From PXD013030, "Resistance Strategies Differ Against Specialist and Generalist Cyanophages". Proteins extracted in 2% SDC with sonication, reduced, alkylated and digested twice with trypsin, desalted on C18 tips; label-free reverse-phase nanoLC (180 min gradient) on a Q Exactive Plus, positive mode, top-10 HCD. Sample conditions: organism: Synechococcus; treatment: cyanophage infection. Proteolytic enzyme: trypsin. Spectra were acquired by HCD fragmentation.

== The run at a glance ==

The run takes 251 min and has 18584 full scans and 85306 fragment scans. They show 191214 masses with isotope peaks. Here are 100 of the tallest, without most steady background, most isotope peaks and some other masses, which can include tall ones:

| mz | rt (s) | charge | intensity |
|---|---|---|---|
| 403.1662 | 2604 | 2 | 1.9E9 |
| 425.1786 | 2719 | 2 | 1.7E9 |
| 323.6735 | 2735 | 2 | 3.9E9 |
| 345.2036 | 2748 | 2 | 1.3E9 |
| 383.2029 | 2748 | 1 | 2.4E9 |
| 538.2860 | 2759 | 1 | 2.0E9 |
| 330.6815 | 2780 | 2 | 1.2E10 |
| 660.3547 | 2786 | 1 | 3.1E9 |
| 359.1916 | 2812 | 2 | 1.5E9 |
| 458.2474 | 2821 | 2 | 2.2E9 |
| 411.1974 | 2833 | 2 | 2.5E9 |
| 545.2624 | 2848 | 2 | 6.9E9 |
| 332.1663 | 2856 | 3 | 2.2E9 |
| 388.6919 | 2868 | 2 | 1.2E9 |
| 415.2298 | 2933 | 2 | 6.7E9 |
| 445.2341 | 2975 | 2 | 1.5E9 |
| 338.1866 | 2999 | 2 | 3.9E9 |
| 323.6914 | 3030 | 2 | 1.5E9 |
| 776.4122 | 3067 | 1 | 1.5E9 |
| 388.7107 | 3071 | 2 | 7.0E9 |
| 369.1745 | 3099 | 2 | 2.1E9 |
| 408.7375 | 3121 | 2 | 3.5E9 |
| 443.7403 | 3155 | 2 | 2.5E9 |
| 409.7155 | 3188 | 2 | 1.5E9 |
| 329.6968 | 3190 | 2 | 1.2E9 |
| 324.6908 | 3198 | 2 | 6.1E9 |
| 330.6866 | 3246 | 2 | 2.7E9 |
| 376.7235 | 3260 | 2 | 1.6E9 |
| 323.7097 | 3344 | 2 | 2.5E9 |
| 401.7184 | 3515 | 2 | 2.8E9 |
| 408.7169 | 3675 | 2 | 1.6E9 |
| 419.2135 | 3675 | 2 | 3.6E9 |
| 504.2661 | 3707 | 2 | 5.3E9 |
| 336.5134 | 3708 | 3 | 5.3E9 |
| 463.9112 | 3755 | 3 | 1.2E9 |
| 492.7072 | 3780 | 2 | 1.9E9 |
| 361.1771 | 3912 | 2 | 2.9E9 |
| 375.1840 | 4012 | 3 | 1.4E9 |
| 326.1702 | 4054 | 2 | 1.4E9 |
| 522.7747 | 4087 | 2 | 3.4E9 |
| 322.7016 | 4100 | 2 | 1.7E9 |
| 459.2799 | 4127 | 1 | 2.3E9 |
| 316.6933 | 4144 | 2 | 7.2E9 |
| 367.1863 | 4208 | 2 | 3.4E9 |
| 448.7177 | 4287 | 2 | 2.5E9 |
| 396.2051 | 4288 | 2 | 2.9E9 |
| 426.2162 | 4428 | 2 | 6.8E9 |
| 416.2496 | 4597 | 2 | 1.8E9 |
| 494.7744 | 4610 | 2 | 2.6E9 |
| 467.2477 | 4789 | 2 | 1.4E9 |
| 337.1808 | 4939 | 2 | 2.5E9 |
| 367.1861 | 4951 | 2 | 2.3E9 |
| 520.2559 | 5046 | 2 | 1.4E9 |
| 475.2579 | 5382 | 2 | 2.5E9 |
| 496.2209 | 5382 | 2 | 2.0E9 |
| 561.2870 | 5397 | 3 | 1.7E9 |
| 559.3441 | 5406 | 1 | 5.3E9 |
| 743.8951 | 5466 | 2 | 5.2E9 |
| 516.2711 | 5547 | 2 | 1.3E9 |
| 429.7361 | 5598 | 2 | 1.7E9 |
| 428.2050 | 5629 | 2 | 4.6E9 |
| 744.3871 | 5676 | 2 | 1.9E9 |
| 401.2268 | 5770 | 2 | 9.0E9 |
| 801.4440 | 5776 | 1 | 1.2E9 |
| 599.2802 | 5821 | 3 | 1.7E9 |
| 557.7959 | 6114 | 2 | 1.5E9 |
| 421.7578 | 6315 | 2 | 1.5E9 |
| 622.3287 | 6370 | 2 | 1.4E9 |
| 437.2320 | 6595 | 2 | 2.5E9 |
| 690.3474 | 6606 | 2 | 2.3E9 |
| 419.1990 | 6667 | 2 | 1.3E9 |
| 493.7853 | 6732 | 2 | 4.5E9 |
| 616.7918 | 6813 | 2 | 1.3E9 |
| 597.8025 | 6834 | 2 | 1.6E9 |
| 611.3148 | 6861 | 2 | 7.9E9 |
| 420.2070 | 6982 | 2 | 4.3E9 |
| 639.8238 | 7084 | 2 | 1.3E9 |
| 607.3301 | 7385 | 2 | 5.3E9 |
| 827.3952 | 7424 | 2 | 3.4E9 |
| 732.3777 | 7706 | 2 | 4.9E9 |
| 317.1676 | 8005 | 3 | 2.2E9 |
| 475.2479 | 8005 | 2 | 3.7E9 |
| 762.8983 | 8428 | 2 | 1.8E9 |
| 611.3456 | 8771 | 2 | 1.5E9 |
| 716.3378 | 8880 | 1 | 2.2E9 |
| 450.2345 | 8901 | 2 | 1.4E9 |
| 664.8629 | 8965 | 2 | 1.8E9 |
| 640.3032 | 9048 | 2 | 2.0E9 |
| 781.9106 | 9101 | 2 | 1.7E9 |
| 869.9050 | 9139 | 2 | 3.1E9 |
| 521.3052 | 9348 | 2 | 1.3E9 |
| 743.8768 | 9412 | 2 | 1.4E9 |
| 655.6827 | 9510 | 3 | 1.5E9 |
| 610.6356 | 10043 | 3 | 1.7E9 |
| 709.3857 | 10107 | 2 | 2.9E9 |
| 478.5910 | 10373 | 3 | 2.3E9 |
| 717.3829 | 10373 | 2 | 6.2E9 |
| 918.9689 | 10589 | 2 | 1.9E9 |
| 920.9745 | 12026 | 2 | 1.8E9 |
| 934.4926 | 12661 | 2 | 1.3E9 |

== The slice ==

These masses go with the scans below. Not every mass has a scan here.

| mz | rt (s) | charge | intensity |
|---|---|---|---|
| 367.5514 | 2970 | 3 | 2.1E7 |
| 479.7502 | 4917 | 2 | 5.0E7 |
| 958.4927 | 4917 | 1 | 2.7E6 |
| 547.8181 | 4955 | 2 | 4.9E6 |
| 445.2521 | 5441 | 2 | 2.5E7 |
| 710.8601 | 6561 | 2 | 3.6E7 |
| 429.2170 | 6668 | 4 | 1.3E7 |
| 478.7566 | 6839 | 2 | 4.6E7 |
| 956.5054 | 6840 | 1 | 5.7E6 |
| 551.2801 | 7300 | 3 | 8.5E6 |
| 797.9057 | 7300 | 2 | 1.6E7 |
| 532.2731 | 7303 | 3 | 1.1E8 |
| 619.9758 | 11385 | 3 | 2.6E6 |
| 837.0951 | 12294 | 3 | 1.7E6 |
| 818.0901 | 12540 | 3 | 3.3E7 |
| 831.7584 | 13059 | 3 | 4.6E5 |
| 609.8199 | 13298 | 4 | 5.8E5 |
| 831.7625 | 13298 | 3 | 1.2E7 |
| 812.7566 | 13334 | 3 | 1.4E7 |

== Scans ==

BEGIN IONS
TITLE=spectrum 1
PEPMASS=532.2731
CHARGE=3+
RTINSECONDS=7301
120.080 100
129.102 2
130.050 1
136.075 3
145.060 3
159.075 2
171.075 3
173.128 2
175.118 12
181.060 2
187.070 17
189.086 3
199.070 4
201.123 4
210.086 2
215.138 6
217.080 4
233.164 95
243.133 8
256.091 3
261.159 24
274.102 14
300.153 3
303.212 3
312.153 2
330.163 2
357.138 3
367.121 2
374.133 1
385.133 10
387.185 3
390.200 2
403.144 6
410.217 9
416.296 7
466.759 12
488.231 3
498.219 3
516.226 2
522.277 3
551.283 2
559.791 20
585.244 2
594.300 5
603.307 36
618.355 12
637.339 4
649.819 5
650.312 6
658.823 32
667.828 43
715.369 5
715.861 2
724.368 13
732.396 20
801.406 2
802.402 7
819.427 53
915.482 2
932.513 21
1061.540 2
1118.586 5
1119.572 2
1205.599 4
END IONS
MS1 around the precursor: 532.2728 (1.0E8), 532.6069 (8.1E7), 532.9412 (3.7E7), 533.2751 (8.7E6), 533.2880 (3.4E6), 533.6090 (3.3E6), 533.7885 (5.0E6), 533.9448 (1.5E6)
Assignments:
175.118 → y1 +R
303.212 → y2 +K
416.296 → y3 +L
618.355 → y5 +SD
732.396 → y6 +N
819.427 → y7 +S
410.217 → y7 2+
932.513 → y8 +L
466.759 → y8 2+
559.791 → y10 2+ +GE
1205.599 → y11 +S
603.307 → y11 2+
667.828 → y12 2+ +E
724.368 → y13 2+ +L
261.159 → b2 +FL
390.200 → b3 +E
715.369 → y6-NH3
802.402 → y7-NH3
915.482 → y8-NH3
522.277 → y9-H2O 2+
551.283 → y10-NH3 2+
594.300 → y11-H2O 2+
658.823 → y12-H2O 2+
715.861 → y13-NH3 2+
233.164 → a2
145.060 → int. SG
159.075 → int. GE-CO
173.128 → int. LS-CO
187.070 → int. GE
189.086 → int. ES-CO
199.070 → int. ES-H2O
201.123 → int. LS
215.138 → int. LE-CO
217.080 → int. ES
243.133 → int. LE
256.091 → int. ESG-H2O
274.102 → int. ESG
300.153 → int. GEL
312.153 → int. LES-H2O
330.163 → int. LES
387.185 → int. LESG
403.144 → int. ESGE
120.080 → Imm-F
Top candidate: FLESGELSNSDLKR (prob. 99%)

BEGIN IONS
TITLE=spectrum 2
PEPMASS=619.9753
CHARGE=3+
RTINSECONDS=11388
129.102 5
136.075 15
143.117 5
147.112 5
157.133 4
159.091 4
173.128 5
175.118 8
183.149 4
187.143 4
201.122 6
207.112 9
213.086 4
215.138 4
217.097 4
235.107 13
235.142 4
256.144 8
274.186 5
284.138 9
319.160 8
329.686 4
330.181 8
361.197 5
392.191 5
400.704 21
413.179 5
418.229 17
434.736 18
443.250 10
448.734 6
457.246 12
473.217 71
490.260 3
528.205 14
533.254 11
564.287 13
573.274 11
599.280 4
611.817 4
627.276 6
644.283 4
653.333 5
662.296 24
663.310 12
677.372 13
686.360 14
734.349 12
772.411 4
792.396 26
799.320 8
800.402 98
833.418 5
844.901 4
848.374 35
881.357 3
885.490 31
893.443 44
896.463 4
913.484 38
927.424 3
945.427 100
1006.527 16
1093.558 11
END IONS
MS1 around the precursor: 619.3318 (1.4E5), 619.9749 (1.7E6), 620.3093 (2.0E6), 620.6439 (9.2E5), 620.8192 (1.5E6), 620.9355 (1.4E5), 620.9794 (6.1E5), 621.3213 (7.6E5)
Assignments:
147.112 → y1 +K
319.160 → y3 +GD
418.229 → y4 +V
533.254 → y5 +D
662.296 → y6 +E
848.374 → y7 +W
945.427 → y8 +P
473.217 → y8 2+
361.197 → b3 +FGR
573.274 → b5 +PD
686.360 → b6 +L
800.402 → b7 +N
400.704 → b7 2+
913.484 → b8 +L
457.246 → b8 2+
129.102 → y1-H2O
644.283 → y6-H2O
927.424 → y8-H2O
392.191 → b7-NH3 2+
896.463 → b8-NH3
448.734 → b8-NH3 2+
772.411 → a7
885.490 → a8
213.086 → int. PD
256.144 → int. PW-CO
284.138 → int. PW
413.179 → int. PWE
528.205 → int. PWED
627.276 → int. PWEDV
159.091 → Imm-W
Top candidate: FGRPDLNLPWEDVGDK (prob. 99%)

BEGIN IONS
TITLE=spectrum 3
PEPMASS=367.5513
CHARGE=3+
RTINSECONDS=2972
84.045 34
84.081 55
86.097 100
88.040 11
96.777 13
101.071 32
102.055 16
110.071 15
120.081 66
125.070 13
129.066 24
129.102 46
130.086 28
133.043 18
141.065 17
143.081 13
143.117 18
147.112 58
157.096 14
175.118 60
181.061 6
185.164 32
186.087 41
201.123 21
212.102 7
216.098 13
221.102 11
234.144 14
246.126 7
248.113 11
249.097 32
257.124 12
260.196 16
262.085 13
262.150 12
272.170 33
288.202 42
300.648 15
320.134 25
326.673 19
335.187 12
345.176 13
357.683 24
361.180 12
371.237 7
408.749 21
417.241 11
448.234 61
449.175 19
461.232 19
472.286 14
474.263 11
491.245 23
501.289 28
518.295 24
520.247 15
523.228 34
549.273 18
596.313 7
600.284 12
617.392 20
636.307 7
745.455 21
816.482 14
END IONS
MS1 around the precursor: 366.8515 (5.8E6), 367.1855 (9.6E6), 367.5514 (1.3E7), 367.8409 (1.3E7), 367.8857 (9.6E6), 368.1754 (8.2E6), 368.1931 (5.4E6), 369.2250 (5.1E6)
Assignments:
147.112 → y1 +K
260.196 → y2 +I
617.392 → y5 +TK[+57.0215]A
745.455 → y6 +Q
816.482 → y7 +A
408.749 → y7 2+
501.289 → y10 2+ +GGA
157.096 → b2 +VG
130.086 → y1-NH3
129.102 → a2
186.087 → int. GGA
257.124 → int. GGAA
84.045 → Imm-Q-NH3
84.081 → Imm-K-NH3
86.097 → Imm-L/I
101.071 → Imm-Q
Top candidate: VGGAAQTK[+57.0215]AIK (prob. 70%) / other (prob. 30%)

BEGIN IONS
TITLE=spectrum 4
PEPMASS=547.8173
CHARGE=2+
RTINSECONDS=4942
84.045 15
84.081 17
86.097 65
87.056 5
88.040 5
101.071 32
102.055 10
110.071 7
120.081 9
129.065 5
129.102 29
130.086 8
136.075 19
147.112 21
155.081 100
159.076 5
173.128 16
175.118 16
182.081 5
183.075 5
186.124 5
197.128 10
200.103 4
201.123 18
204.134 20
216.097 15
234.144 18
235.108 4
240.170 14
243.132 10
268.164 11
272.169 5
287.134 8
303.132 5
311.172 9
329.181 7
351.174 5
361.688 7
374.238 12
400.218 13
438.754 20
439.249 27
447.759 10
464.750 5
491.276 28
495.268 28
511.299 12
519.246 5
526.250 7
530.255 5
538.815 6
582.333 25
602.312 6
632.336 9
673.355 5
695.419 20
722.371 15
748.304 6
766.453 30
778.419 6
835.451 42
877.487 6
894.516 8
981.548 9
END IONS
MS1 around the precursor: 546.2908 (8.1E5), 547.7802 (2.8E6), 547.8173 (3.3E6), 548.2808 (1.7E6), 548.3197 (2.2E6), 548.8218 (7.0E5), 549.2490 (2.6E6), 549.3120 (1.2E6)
Assignments:
147.112 → y1 +K
204.134 → y2 +G
374.238 → y4 +GI
511.299 → y5 +H
582.333 → y6 +A
695.419 → y7 +I
766.453 → y8 +A
894.516 → y9 +Q
447.759 → y9 2+
981.548 → y10 +S
491.276 → y10 2+
201.123 → b2 +IS
329.181 → b3 +Q
400.218 → b4 +A
778.419 → b8
129.102 → y1-H2O
130.086 → y1-NH3
186.124 → y2-H2O
877.487 → y9-NH3
439.249 → y9-NH3 2+
311.172 → b3-H2O
173.128 → a2
538.815 → precursor-H2O 2+
200.103 → int. QA
216.097 → int. SQ
287.134 → int. SQA
84.045 → Imm-Q-NH3
84.081 → Imm-K-NH3
86.097 → Imm-L/I
101.071 → Imm-Q
110.071 → Imm-H
Top candidate: ISQAIAHGIGK (prob. 99%)

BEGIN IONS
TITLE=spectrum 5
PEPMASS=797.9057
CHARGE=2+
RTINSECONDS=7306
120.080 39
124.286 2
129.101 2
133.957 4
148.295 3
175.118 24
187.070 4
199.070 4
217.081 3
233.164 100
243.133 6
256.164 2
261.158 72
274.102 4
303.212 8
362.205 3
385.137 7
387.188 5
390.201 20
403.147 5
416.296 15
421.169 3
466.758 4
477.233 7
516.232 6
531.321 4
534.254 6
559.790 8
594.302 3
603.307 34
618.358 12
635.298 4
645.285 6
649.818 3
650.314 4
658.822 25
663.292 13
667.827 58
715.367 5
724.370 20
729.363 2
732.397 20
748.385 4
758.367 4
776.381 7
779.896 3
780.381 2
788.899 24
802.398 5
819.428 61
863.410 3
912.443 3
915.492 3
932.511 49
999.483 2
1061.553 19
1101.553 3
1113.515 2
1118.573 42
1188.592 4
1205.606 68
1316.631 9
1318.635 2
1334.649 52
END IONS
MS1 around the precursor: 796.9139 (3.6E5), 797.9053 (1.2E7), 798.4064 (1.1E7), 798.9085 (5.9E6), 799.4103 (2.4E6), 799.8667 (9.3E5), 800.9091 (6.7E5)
The same neutral mass as scan 1, at another charge and at about the same time. The peaks in common include that scan's y7, y8, y8 2+, y10 2+, y11, y11 2+, y12 2+ and y13 2+.
Assignments:
175.118 → y1 +R
303.212 → y2 +K
416.296 → y3 +L
531.321 → y4 +D
618.358 → y5 +S
732.397 → y6 +N
819.428 → y7 +S
932.511 → y8 +L
466.758 → y8 2+
1061.553 → y9 +E
1118.573 → y10 +G
559.790 → y10 2+
1205.606 → y11 +S
603.307 → y11 2+
1334.649 → y12 +E
667.827 → y12 2+
724.370 → y13 2+ +L
261.158 → b2 +FL
390.201 → b3 +E
477.233 → b4 +S
534.254 → b5 +G
663.292 → b6 +E
776.381 → b7 +L
863.410 → b8 +S
715.367 → y6-NH3
802.398 → y7-NH3
915.492 → y8-NH3
1101.553 → y10-NH3
594.302 → y11-H2O 2+
1316.631 → y12-H2O
658.822 → y12-H2O 2+
645.285 → b6-H2O
758.367 → b7-H2O
233.164 → a2
362.205 → a3
635.298 → a6
748.385 → a7
788.899 → precursor-H2O 2+
187.070 → int. GE
199.070 → int. ES-H2O
217.081 → int. ES
243.133 → int. LE
274.102 → int. ESG
387.188 → int. LESG
403.147 → int. ESGE
120.080 → Imm-F
Top candidate: FLESGELSNSDLKR (prob. 99%)

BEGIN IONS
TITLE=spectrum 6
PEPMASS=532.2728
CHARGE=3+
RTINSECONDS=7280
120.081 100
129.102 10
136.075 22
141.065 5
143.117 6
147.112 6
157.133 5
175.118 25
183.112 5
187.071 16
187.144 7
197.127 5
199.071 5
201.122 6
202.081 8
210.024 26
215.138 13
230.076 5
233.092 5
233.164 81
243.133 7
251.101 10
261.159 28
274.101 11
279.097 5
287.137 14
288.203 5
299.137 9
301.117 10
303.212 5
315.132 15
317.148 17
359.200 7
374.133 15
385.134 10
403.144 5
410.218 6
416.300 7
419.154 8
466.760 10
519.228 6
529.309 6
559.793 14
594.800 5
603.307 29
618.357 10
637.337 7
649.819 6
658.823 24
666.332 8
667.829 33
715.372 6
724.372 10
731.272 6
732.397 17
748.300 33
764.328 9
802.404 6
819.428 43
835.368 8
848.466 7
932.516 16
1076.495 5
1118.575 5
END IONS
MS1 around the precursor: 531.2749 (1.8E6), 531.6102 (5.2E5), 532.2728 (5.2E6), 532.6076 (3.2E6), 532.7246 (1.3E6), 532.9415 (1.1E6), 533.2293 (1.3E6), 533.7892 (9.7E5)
Same neutral mass as scan 5, at another charge and at about the same time. Recurring here: scan 5's y7, y8, y8 2+, y10, y10 2+, y11 2+, y12 2+ and y13 2+.
Assignments:
175.118 → y1 +R
303.212 → y2 +K
416.300 → y3 +L
618.357 → y5 +SD
732.397 → y6 +N
819.428 → y7 +S
410.218 → y7 2+
932.516 → y8 +L
466.760 → y8 2+
1118.575 → y10 +GE
559.793 → y10 2+
603.307 → y11 2+ +S
667.829 → y12 2+ +E
724.372 → y13 2+ +L
261.159 → b2 +FL
715.372 → y6-NH3
802.404 → y7-NH3
594.800 → y11-NH3 2+
658.823 → y12-H2O 2+
233.164 → a2
183.112 → int. LS-H2O
187.071 → int. GE
201.122 → int. LS
202.081 → int. SN
215.138 → int. LE-CO
243.133 → int. LE
274.101 → int. ESG
403.144 → int. ESGE
120.081 → Imm-F
Top candidate: FLESGELSNSDLKR (prob. 99%)

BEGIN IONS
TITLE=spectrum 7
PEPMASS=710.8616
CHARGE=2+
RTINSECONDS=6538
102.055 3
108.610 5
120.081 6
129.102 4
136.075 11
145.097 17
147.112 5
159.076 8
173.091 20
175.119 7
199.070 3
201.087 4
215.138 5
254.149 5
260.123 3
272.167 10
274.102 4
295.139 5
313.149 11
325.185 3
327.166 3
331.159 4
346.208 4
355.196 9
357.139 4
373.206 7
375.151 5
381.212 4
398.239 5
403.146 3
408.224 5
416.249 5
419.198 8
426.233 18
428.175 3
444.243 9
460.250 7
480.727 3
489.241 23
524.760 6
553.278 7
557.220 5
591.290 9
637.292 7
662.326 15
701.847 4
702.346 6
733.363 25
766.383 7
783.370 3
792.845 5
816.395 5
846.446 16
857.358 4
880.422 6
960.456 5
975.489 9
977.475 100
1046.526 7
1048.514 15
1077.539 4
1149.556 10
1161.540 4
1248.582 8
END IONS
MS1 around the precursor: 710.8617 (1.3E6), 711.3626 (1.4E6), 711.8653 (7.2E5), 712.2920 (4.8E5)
Assignments:
175.119 → y1 +R
766.383 → y7
880.422 → y8 +N
977.475 → y9 +P
489.241 → y9 2+
1048.514 → y10 +A
524.760 → y10 2+
1149.556 → y11 +T
159.076 → b2 +TG
373.206 → b4 +LT
444.243 → b5 +A
960.456 → y9-NH3
480.727 → y9-NH3 2+
254.149 → b3-H2O
355.196 → b4-H2O
426.233 → b5-H2O
416.249 → a5
701.847 → precursor-H2O 2+
702.346 → precursor-NH3 2+
145.097 → int. TA-CO
173.091 → int. TA
215.138 → int. LT
136.075 → Imm-Y
Top candidate: TGLTAPNGGVYTNR (prob. 99%)

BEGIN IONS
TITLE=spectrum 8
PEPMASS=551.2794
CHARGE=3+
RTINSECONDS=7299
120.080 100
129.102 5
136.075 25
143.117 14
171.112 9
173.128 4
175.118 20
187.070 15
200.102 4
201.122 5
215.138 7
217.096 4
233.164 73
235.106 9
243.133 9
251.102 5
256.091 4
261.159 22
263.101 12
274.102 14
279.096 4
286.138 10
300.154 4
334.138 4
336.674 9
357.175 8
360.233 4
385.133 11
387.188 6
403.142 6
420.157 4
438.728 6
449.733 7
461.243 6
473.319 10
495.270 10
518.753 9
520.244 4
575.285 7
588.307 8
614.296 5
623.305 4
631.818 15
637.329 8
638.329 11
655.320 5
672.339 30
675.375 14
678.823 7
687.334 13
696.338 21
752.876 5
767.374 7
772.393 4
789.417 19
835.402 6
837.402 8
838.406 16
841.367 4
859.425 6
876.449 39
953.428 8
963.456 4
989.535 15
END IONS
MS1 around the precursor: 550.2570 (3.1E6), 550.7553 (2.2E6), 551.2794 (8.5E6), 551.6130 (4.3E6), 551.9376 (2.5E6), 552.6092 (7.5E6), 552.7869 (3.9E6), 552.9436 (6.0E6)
Against scan 1, the neutral mass is about 57.02 Da heavier. The peaks in common include that scan's b2 and y1. Moved by the same mass: scan 1's y2 to 360.233, y3 to 473.319, y5 to 675.375, y6 to 789.417, y7 to 876.449.
Assignments:
175.118 → y1 +R
360.233 → y2 +K[+57.0215]
473.319 → y3 +L
675.375 → y5 +SD
789.417 → y6 +N
876.449 → y7 +S
438.728 → y7 2+
989.535 → y8 +L
495.270 → y8 2+
588.307 → y10 2+ +GE
631.818 → y11 2+ +S
696.338 → y12 2+ +E
752.876 → y13 2+ +L
261.159 → b2 +FL
772.393 → y6-NH3
859.425 → y7-NH3
623.305 → y11-NH3 2+
687.334 → y12-H2O 2+
233.164 → a2
173.128 → int. LS-CO
187.070 → int. GE
201.122 → int. LS
215.138 → int. LE-CO
243.133 → int. LE
256.091 → int. ESG-H2O
274.102 → int. ESG
300.154 → int. GEL
387.188 → int. LESG
403.142 → int. ESGE
120.080 → Imm-F
Top candidate: FLESGELSNSDLK[+57.0215]R (prob. 90%)

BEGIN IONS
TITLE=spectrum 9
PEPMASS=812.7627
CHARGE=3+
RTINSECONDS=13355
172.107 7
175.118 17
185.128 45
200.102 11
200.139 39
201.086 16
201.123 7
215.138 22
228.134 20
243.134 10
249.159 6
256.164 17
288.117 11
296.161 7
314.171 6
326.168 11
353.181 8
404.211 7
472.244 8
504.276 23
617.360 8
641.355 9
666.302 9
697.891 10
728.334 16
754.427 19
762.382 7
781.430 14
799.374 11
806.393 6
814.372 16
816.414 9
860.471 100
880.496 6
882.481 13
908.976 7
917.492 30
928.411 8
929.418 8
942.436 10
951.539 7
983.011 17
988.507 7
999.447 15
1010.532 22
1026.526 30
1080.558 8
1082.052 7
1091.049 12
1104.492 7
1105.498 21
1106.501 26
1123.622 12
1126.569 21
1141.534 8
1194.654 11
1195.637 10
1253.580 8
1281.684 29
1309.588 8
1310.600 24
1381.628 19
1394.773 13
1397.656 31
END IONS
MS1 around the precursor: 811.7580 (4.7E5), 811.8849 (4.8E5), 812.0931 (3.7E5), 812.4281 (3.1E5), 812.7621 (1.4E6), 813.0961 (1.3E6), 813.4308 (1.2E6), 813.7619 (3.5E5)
Assignments:
175.118 → y1 +R
504.276 → y4 +SIE
617.360 → y5 +I
754.427 → y6 +H
882.481 → y7 +Q
1010.532 → y8 +Q
1123.622 → y9 +I
1194.654 → y10 +A
1281.684 → y11 +S
641.355 → y11 2+
1394.773 → y12 +L
697.891 → y12 2+
860.471 → y15 2+ +PDL
917.492 → y16 2+ +N
983.011 → y17 2+ +M
1026.526 → y18 2+ +S
1091.049 → y19 2+ +E
1126.569 → y20 2+ +A
185.128 → b2 +AL
256.164 → b3 +A
472.244 → b5 +ES
814.372 → b8 +MNP
908.976 → y16-NH3 2+
1082.052 → y19-H2O 2+
201.086 → int. AE
201.123 → int. LS
215.138 → int. IE-CO
243.134 → int. IE
288.117 → int. AES
296.161 → int. LAE-H2O
314.171 → int. LAE
326.168 → int. PDL
Top candidate: ALAESMNPDLLSAIQQHISIER (prob. 90%)

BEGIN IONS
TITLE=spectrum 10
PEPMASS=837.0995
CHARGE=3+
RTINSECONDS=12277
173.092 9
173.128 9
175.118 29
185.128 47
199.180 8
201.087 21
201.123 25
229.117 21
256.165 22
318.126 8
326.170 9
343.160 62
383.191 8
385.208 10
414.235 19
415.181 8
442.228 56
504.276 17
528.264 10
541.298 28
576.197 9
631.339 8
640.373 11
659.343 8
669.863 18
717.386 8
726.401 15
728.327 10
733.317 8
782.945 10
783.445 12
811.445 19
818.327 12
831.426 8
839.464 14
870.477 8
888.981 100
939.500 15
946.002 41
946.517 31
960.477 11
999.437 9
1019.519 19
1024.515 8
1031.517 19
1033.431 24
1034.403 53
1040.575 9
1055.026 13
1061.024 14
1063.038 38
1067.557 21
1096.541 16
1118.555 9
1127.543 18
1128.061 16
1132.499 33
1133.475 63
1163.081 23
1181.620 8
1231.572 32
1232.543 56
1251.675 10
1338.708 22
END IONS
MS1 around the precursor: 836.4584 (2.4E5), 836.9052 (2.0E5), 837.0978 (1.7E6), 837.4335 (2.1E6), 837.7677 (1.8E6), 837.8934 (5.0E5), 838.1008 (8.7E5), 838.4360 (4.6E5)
Assignments:
175.118 → y1 +R
504.276 → y4 +SIE
811.445 → y6 +H[+57.0215]I
939.500 → y7 +Q
1067.557 → y8 +Q
1251.675 → y10 +AI
1338.708 → y11 +S
669.863 → y11 2+
726.401 → y12 2+ +L
782.945 → y13 2+ +L
888.981 → y15 2+ +PD
946.002 → y16 2+ +N
1019.519 → y17 2+ +M[+15.9949]
1063.038 → y18 2+ +S
1163.081 → y20 2+ +AE
185.128 → b2 +AL
256.165 → b3 +A
385.208 → b4 +E
733.317 → b7 +SM[+15.9949]N
1118.555 → y19-H2O 2+
831.426 → precursor-NH3 3+
326.170 → int. PDL
783.445 → y13 2+ isotope
Top candidate: ALAESM[+15.9949]NPDLLSAIQQH[+57.0215]ISIER (prob. 40%) / other (prob. 60%)

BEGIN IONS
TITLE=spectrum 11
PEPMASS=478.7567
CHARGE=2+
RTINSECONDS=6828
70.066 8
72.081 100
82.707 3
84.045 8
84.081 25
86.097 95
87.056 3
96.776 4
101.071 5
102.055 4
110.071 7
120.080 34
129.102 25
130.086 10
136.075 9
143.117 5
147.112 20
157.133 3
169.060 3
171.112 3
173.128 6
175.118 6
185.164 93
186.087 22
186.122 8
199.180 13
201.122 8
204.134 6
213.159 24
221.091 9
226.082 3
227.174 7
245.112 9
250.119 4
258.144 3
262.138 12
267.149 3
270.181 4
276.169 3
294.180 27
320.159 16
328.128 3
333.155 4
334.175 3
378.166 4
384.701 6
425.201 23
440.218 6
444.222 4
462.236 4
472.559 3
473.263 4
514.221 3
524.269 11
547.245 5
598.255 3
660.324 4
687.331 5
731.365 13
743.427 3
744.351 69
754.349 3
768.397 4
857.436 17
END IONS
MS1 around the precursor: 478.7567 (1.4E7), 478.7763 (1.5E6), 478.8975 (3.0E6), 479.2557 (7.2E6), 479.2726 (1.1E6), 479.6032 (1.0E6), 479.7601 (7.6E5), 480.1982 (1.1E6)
Assignments:
147.112 → y1 +K
262.138 → y2 +D
425.201 → y3 +Y
524.269 → y4 +V
687.331 → y5 +Y
744.351 → y6 +G
857.436 → y7 +L
213.159 → b2 +VL
270.181 → b3 +G
129.102 → y1-H2O
130.086 → y1-NH3
245.112 → y2-NH3
185.164 → a2
143.117 → int. LG-CO
171.112 → int. LG
221.091 → int. GY
320.159 → int. GYV
334.175 → int. LGY
378.166 → int. VYD
72.081 → Imm-V
84.081 → Imm-K-NH3
86.097 → Imm-L/I
136.075 → Imm-Y
Top candidate: VLGYVYDK (prob. 99%)

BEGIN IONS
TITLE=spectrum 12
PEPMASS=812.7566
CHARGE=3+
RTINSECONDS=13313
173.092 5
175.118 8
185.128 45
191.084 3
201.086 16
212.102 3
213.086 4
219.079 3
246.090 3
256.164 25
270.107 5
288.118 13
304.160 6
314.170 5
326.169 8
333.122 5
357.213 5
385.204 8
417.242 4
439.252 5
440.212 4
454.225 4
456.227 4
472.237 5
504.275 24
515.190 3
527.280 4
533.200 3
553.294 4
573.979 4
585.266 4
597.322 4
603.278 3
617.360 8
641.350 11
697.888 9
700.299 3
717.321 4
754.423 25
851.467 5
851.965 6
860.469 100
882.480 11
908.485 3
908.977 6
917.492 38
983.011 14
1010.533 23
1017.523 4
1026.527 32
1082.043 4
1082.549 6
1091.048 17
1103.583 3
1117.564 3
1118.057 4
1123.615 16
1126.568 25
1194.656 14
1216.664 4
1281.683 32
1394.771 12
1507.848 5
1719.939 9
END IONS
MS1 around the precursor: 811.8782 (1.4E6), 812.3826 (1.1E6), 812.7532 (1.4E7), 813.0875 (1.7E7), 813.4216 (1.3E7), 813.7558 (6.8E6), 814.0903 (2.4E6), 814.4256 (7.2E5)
Same precursor as scan 9. Recurring here: that scan's y12, y12 2+, y15 2+, y16 2+, y17 2+, y18 2+, y19 2+ and y20 2+.
Assignments:
175.118 → y1 +R
304.160 → y2 +E
417.242 → y3 +I
504.275 → y4 +S
617.360 → y5 +I
754.423 → y6 +H
882.480 → y7 +Q
1010.533 → y8 +Q
1123.615 → y9 +I
1194.656 → y10 +A
1281.683 → y11 +S
641.350 → y11 2+
1394.771 → y12 +L
697.888 → y12 2+
1507.848 → y13 +L
1719.939 → y15 +PD
860.469 → y15 2+
917.492 → y16 2+ +N
983.011 → y17 2+ +M
1026.527 → y18 2+ +S
1091.048 → y19 2+ +E
1126.568 → y20 2+ +A
185.128 → b2 +AL
256.164 → b3 +A
385.204 → b4 +E
472.237 → b5 +S
603.278 → b6 +M
717.321 → b7 +N
851.467 → y15-H2O 2+
851.965 → y15-NH3 2+
908.485 → y16-H2O 2+
908.977 → y16-NH3 2+
1017.523 → y18-H2O 2+
1082.043 → y19-H2O 2+
1117.564 → y20-H2O 2+
1118.057 → y20-NH3 2+
454.225 → b5-H2O
585.266 → b6-H2O
700.299 → b7-NH3
357.213 → a4
173.092 → int. AE-CO
191.084 → int. SM-CO
201.086 → int. AE
212.102 → int. NP
213.086 → int. PD
219.079 → int. SM
246.090 → int. MN
270.107 → int. AES-H2O
288.118 → int. AES
314.170 → int. LAE
326.169 → int. PDL
333.122 → int. SMN
439.252 → int. PDLL
440.212 → int. NPDL
597.322 → int. PDLLSA
1082.549 → y19-H2O 2+ isotope
Top candidate: ALAESMNPDLLSAIQQHISIER (prob. 99%)

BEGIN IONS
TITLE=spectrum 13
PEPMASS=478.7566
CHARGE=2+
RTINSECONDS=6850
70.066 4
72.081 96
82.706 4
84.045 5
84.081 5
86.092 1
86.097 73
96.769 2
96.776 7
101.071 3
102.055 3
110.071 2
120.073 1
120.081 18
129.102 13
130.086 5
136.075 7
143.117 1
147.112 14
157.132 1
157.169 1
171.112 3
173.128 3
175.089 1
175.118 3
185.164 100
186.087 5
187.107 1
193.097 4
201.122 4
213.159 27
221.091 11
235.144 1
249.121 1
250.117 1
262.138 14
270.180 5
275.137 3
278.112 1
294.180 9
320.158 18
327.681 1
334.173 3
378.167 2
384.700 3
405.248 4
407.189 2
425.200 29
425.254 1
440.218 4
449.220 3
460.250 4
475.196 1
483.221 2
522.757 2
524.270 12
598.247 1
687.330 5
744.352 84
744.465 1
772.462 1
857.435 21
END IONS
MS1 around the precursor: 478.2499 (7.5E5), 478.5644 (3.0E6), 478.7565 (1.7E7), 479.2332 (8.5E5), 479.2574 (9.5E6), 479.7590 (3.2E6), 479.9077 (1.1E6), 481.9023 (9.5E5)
Same precursor as scan 11 and at about the same time. Recurring here: that scan's b3, y1, y2, y3, y4, y5, y6 and y7.
Assignments:
147.112 → y1 +K
262.138 → y2 +D
425.200 → y3 +Y
524.270 → y4 +V
687.330 → y5 +Y
744.352 → y6 +G
857.435 → y7 +L
213.159 → b2 +VL
270.180 → b3 +G
129.102 → y1-H2O
130.086 → y1-NH3
407.189 → y3-H2O
185.164 → a2
143.117 → int. LG-CO
171.112 → int. LG
193.097 → int. GY-CO
221.091 → int. GY
320.158 → int. GYV
334.173 → int. LGY
483.221 → int. GYVY
72.081 → Imm-V
84.081 → Imm-K-NH3
86.097 → Imm-L/I
136.075 → Imm-Y
Top candidate: VLGYVYDK (prob. 99%)

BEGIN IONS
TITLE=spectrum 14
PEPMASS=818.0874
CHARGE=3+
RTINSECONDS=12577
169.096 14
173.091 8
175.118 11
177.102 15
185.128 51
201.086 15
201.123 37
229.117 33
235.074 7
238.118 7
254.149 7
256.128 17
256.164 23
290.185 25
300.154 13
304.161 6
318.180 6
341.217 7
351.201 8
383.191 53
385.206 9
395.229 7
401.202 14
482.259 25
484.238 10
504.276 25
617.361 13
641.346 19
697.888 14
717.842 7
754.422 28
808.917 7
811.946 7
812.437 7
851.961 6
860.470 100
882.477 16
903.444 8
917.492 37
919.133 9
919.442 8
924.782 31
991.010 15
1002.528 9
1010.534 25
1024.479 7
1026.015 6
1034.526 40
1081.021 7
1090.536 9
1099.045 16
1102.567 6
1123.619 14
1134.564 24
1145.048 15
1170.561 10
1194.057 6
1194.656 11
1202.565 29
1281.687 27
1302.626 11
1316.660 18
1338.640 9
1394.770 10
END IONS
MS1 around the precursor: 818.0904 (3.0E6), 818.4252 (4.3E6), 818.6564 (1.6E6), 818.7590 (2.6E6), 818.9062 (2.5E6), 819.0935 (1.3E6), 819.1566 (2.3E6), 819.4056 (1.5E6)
Relative to scan 9, the neutral mass is about 15.97 Da heavier. Recurring here: scan 9's y9, y10, y11, y11 2+, y12, y12 2+, y15 2+ and y16 2+. Shifted by that mass, divided by the ion's charge: that scan's y17 2+ to 991.010, y18 2+ to 1034.526, y19 2+ to 1099.045, y20 2+ to 1134.564.
Assignments:
175.118 → y1 +R
304.161 → y2 +E
504.276 → y4 +SI
617.361 → y5 +I
754.422 → y6 +H
882.477 → y7 +Q
1010.534 → y8 +Q
1123.619 → y9 +I
1194.656 → y10 +A
1281.687 → y11 +S
641.346 → y11 2+
1394.770 → y12 +L
697.888 → y12 2+
811.946 → y14 2+ +DL
860.470 → y15 2+ +P
917.492 → y16 2+ +N
991.010 → y17 2+ +M[+15.9949]
1034.526 → y18 2+ +S
1099.045 → y19 2+ +E
1134.564 → y20 2+ +A
185.128 → b2 +AL
256.164 → b3 +A
385.206 → b4 +E
851.961 → y15-NH3 2+
1002.528 → y18-CH4SO 2+
1026.015 → y18-NH3 2+
1090.536 → y19-NH3 2+
1102.567 → y20-CH4SO 2+
173.091 → int. AE-CO
201.086 → int. AE
201.123 → int. LS
229.117 → int. DL
235.074 → int. SM[+15.9949]
401.202 → int. LAES
Top candidate: ALAESM[+15.9949]NPDLLSAIQQHISIER (prob. 99%)

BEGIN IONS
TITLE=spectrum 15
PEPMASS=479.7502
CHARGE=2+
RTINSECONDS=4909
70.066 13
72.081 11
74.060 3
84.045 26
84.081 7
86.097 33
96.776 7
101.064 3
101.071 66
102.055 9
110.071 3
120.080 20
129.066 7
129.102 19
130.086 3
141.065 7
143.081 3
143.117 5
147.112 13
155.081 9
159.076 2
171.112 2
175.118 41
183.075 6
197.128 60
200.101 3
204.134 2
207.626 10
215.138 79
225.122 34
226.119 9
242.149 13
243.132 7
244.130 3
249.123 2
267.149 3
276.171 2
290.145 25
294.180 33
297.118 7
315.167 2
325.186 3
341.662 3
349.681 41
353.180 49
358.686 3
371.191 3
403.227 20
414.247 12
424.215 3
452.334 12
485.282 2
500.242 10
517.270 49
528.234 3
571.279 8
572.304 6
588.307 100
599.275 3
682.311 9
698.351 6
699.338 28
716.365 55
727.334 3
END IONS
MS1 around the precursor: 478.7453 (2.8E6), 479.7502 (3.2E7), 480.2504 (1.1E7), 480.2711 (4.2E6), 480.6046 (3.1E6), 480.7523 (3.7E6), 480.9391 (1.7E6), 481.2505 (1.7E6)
Assignments:
175.118 → y1 +R
290.145 → y2 +D
403.227 → y3 +L
517.270 → y4 +N
588.307 → y5 +A
716.365 → y6 +Q
358.686 → y6 2+
243.132 → b2 +EL
371.191 → b3 +Q
500.242 → y4-NH3
571.279 → y5-NH3
698.351 → y6-H2O
699.338 → y6-NH3
349.681 → y6-H2O 2+
225.122 → b2-H2O
353.180 → b3-H2O
424.215 → b4-H2O
102.055 → a1
215.138 → a2
200.101 → int. QA
242.149 → int. LQ
84.045 → Imm-E-H2O
86.097 → Imm-L/I
101.071 → Imm-Q
Top candidate: ELQANLDR (prob. 99%)

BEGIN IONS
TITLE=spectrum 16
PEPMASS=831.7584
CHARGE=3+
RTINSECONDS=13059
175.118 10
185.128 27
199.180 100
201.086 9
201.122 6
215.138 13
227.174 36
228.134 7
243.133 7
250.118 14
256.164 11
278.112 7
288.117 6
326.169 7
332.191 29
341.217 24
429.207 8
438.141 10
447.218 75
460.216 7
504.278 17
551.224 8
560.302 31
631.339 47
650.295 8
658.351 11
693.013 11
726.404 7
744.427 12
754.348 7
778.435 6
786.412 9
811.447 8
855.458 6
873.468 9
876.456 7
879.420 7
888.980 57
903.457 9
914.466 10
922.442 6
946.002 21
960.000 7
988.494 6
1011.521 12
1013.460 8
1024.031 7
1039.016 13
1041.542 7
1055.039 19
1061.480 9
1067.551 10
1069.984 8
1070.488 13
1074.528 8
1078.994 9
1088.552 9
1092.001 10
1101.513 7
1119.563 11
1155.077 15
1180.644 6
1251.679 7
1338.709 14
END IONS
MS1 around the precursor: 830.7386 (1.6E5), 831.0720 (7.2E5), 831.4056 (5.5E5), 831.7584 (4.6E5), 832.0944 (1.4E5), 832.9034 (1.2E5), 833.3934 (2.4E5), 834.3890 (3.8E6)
Against scan 9, the neutral mass is about 56.99 Da heavier. Recurring here: scan 9's b2, b3, y1 and y4. Shifted by that mass, divided by the ion's charge: scan 9's y15 2+ to 888.980, y16 2+ to 946.002, y17 2+ to 1011.521, y18 2+ to 1055.039, y19 2+ to 1119.563.
Assignments:
175.118 → y1 +R
504.278 → y4 +SIE
811.447 → y6 +H[+57.0215]I
1067.551 → y8 +QQ
1180.644 → y9 +I
1251.679 → y10 +A
1338.709 → y11 +S
726.404 → y12 2+ +L
888.980 → y15 2+ +PDL
946.002 → y16 2+ +N
1011.521 → y17 2+ +M
1055.039 → y18 2+ +S
1119.563 → y19 2+ +E
1155.077 → y20 2+ +A
185.128 → b2 +AL
256.164 → b3 +A
1039.016 → b19 2+
288.117 → int. AES
326.169 → int. PDL
Top candidate: ALAESMNPDLLSAIQQH[+57.0215]ISIER (prob. 70%) / other (prob. 30%)

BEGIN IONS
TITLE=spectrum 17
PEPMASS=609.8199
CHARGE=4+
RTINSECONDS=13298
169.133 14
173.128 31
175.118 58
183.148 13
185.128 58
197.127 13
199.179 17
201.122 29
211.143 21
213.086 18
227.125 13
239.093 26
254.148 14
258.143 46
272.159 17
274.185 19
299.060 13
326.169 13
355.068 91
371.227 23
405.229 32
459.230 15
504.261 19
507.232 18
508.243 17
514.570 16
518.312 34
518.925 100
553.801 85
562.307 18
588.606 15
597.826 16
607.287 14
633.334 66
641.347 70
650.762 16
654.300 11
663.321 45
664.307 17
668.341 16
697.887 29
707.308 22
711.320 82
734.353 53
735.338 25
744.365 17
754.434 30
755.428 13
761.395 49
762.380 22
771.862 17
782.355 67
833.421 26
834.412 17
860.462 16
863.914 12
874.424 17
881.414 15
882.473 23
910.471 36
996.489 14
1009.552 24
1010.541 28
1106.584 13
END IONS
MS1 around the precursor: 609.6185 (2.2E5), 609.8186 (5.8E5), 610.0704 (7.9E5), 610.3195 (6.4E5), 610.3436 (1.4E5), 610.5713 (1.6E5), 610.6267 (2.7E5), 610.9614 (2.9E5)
The same neutral mass as scan 12, in a different charge state and at about the same time. Shared peaks include that scan's b2, y1, y6, y7, y8, y11 2+, y12 2+ and y15 2+.
Assignments:
175.118 → y1 +R
754.434 → y6
882.473 → y7 +Q
1010.541 → y8 +Q
562.307 → y9 2+ +I
597.826 → y10 2+ +A
641.347 → y11 2+ +S
697.887 → y12 2+ +L
860.462 → y15 2+ +PDL
185.128 → b2 +AL
910.471 → b17 2+
1106.584 → y9-NH3
553.801 → y9-NH3 2+
254.148 → int. LSA-H2O
272.159 → int. LSA
326.169 → int. PDL
Top candidate: ALAESMNPDLLSAIQQHISIER (prob. 99%)

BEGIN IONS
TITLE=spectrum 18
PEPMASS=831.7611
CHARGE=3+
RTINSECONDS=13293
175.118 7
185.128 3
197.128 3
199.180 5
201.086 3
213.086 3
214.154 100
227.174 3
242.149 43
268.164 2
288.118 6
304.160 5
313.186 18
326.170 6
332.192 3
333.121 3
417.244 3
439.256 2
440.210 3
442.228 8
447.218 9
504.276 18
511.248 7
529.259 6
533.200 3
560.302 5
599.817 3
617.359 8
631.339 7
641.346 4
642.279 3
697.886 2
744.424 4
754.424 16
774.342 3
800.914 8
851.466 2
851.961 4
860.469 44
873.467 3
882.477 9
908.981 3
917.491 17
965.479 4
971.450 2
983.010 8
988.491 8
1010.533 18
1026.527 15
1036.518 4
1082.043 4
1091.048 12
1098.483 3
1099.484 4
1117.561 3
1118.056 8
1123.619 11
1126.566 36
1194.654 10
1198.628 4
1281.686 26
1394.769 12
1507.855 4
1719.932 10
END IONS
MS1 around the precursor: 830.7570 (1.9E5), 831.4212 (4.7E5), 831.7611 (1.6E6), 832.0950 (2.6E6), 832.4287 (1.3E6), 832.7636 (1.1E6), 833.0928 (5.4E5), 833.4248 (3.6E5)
Against scan 9, this peptide measures about 57.00 Da heavier. Shared peaks include scan 9's y12, y12 2+, y15 2+, y16 2+, y17 2+, y18 2+, y19 2+ and y20 2+.
Assignments:
175.118 → y1 +R
304.160 → y2 +E
417.244 → y3 +I
504.276 → y4 +S
617.359 → y5 +I
754.424 → y6 +H
882.477 → y7 +Q
1010.533 → y8 +Q
1123.619 → y9 +I
1194.654 → y10 +A
1281.686 → y11 +S
641.346 → y11 2+
1394.769 → y12 +L
697.886 → y12 2+
1507.855 → y13 +L
1719.932 → y15 +PD
860.469 → y15 2+
917.491 → y16 2+ +N
983.010 → y17 2+ +M
1026.527 → y18 2+ +S
1091.048 → y19 2+ +E
1126.566 → y20 2+ +A
242.149 → b2 +[+57.0215]-AL
313.186 → b3 +A
442.228 → b4 +E
529.259 → b5 +S
774.342 → b7 +MN
851.466 → y15-H2O 2+
851.961 → y15-NH3 2+
908.981 → y16-NH3 2+
1082.043 → y19-H2O 2+
1117.561 → y20-H2O 2+
1118.056 → y20-NH3 2+
511.248 → b5-H2O
214.154 → a2
185.128 → int. LA
199.180 → int. LL-CO
201.086 → int. AE
213.086 → int. PD
227.174 → int. LL
288.118 → int. AES
326.170 → int. PDL
333.121 → int. SMN
439.256 → int. PDLL
440.210 → int. NPDL
Top candidate: [+57.0215]-ALAESMNPDLLSAIQQHISIER (prob. 70%) / other (prob. 30%)

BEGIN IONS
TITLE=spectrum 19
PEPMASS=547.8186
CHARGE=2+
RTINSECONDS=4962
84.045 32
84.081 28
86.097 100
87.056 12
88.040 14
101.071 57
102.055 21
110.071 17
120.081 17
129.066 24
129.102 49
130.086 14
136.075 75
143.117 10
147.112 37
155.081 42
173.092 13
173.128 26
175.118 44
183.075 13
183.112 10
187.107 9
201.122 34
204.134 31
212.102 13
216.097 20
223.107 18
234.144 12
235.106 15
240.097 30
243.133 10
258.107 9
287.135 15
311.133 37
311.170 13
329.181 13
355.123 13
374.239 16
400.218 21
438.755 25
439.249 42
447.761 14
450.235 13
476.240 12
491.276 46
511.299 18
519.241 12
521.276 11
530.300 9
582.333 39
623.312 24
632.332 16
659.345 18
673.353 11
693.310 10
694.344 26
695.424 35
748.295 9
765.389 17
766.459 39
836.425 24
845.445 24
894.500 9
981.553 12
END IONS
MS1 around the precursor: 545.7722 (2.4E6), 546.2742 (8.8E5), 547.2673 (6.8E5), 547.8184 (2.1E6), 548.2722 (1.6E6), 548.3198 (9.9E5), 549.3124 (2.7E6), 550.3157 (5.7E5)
The same precursor as scan 4 and at about the same time. The peaks in common include scan 4's y5, y6, y7, y8, y9, y9 2+, y10 and y10 2+.
Assignments:
147.112 → y1 +K
204.134 → y2 +G
374.239 → y4 +GI
511.299 → y5 +H
582.333 → y6 +A
695.424 → y7 +I
766.459 → y8 +A
894.500 → y9 +Q
447.761 → y9 2+
981.553 → y10 +S
491.276 → y10 2+
201.122 → b2 +IS
329.181 → b3 +Q
400.218 → b4 +A
129.102 → y1-H2O
130.086 → y1-NH3
187.107 → y2-NH3
439.249 → y9-NH3 2+
183.112 → b2-H2O
311.170 → b3-H2O
173.128 → a2
287.135 → int. SQA
84.045 → Imm-Q-NH3
84.081 → Imm-K-NH3
86.097 → Imm-L/I
101.071 → Imm-Q
110.071 → Imm-H
Top candidate: ISQAIAHGIGK (prob. 99%)

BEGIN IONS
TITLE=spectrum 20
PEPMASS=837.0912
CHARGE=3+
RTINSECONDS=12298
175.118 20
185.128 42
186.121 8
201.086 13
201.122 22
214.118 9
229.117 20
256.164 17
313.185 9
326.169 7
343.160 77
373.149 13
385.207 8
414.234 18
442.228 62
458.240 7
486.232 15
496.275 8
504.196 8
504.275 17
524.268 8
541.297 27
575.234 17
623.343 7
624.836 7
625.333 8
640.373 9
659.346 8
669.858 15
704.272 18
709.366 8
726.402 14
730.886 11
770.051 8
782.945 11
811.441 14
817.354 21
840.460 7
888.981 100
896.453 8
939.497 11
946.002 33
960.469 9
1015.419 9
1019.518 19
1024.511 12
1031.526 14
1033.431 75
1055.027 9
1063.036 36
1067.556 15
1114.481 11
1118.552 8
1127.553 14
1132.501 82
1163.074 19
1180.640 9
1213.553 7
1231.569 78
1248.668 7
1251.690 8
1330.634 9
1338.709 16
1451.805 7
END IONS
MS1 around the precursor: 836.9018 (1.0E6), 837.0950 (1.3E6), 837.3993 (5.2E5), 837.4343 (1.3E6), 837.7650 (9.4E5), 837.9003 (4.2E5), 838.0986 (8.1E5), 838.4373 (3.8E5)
Compared with scan 14, this peptide measures about 57.01 Da heavier. Shared peaks include that scan's b2, b3, b4, y1 and y4. Shifted by that mass: that scan's y6 to 811.441, y7 to 939.497, y8 to 1067.556, y9 to 1180.640, y11 to 1338.709.
Assignments:
175.118 → y1 +R
504.275 → y4 +SIE
811.441 → y6 +H[+57.0215]I
939.497 → y7 +Q
1067.556 → y8 +Q
1180.640 → y9 +I
1338.709 → y11 +SA
669.858 → y11 2+
1451.805 → y12 +L
726.402 → y12 2+
782.945 → y13 2+ +L
840.460 → y14 2+ +D
888.981 → y15 2+ +P
946.002 → y16 2+ +N
1019.518 → y17 2+ +M[+15.9949]
1063.036 → y18 2+ +S
1127.553 → y19 2+ +E
1163.074 → y20 2+ +A
185.128 → b2 +AL
256.164 → b3 +A
385.207 → b4 +E
1118.552 → y19-H2O 2+
313.185 → int. AIQ
326.169 → int. PDL
Top candidate: ALAESM[+15.9949]NPDLLSAIQQH[+57.0215]ISIER (prob. 75%) / other (prob. 25%)

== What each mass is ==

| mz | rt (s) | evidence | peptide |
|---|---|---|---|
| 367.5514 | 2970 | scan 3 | VGGAAQTK[+57.0215]AIK (uncertain) |
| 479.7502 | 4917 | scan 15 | ELQANLDR |
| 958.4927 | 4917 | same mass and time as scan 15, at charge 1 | ELQANLDR |
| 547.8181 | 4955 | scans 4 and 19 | ISQAIAHGIGK |
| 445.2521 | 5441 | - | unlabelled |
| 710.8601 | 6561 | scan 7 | TGLTAPNGGVYTNR |
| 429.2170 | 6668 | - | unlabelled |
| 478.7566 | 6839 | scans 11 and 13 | VLGYVYDK |
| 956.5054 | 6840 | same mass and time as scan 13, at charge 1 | VLGYVYDK |
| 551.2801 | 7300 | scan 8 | FLESGELSNSDLK[+57.0215]R |
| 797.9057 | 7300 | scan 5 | FLESGELSNSDLKR |
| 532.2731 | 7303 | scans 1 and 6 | FLESGELSNSDLKR |
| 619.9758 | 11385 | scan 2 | FGRPDLNLPWEDVGDK |
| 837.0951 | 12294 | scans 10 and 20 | ALAESM[+15.9949]NPDLLSAIQQH[+57.0215]ISIER (uncertain) |
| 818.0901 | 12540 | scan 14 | ALAESM[+15.9949]NPDLLSAIQQHISIER |
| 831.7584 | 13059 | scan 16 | ALAESMNPDLLSAIQQH[+57.0215]ISIER (uncertain) |
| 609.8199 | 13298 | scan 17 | ALAESMNPDLLSAIQQHISIER |
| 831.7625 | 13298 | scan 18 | [+57.0215]-ALAESMNPDLLSAIQQHISIER (uncertain) |
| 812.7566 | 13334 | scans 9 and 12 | ALAESMNPDLLSAIQQHISIER |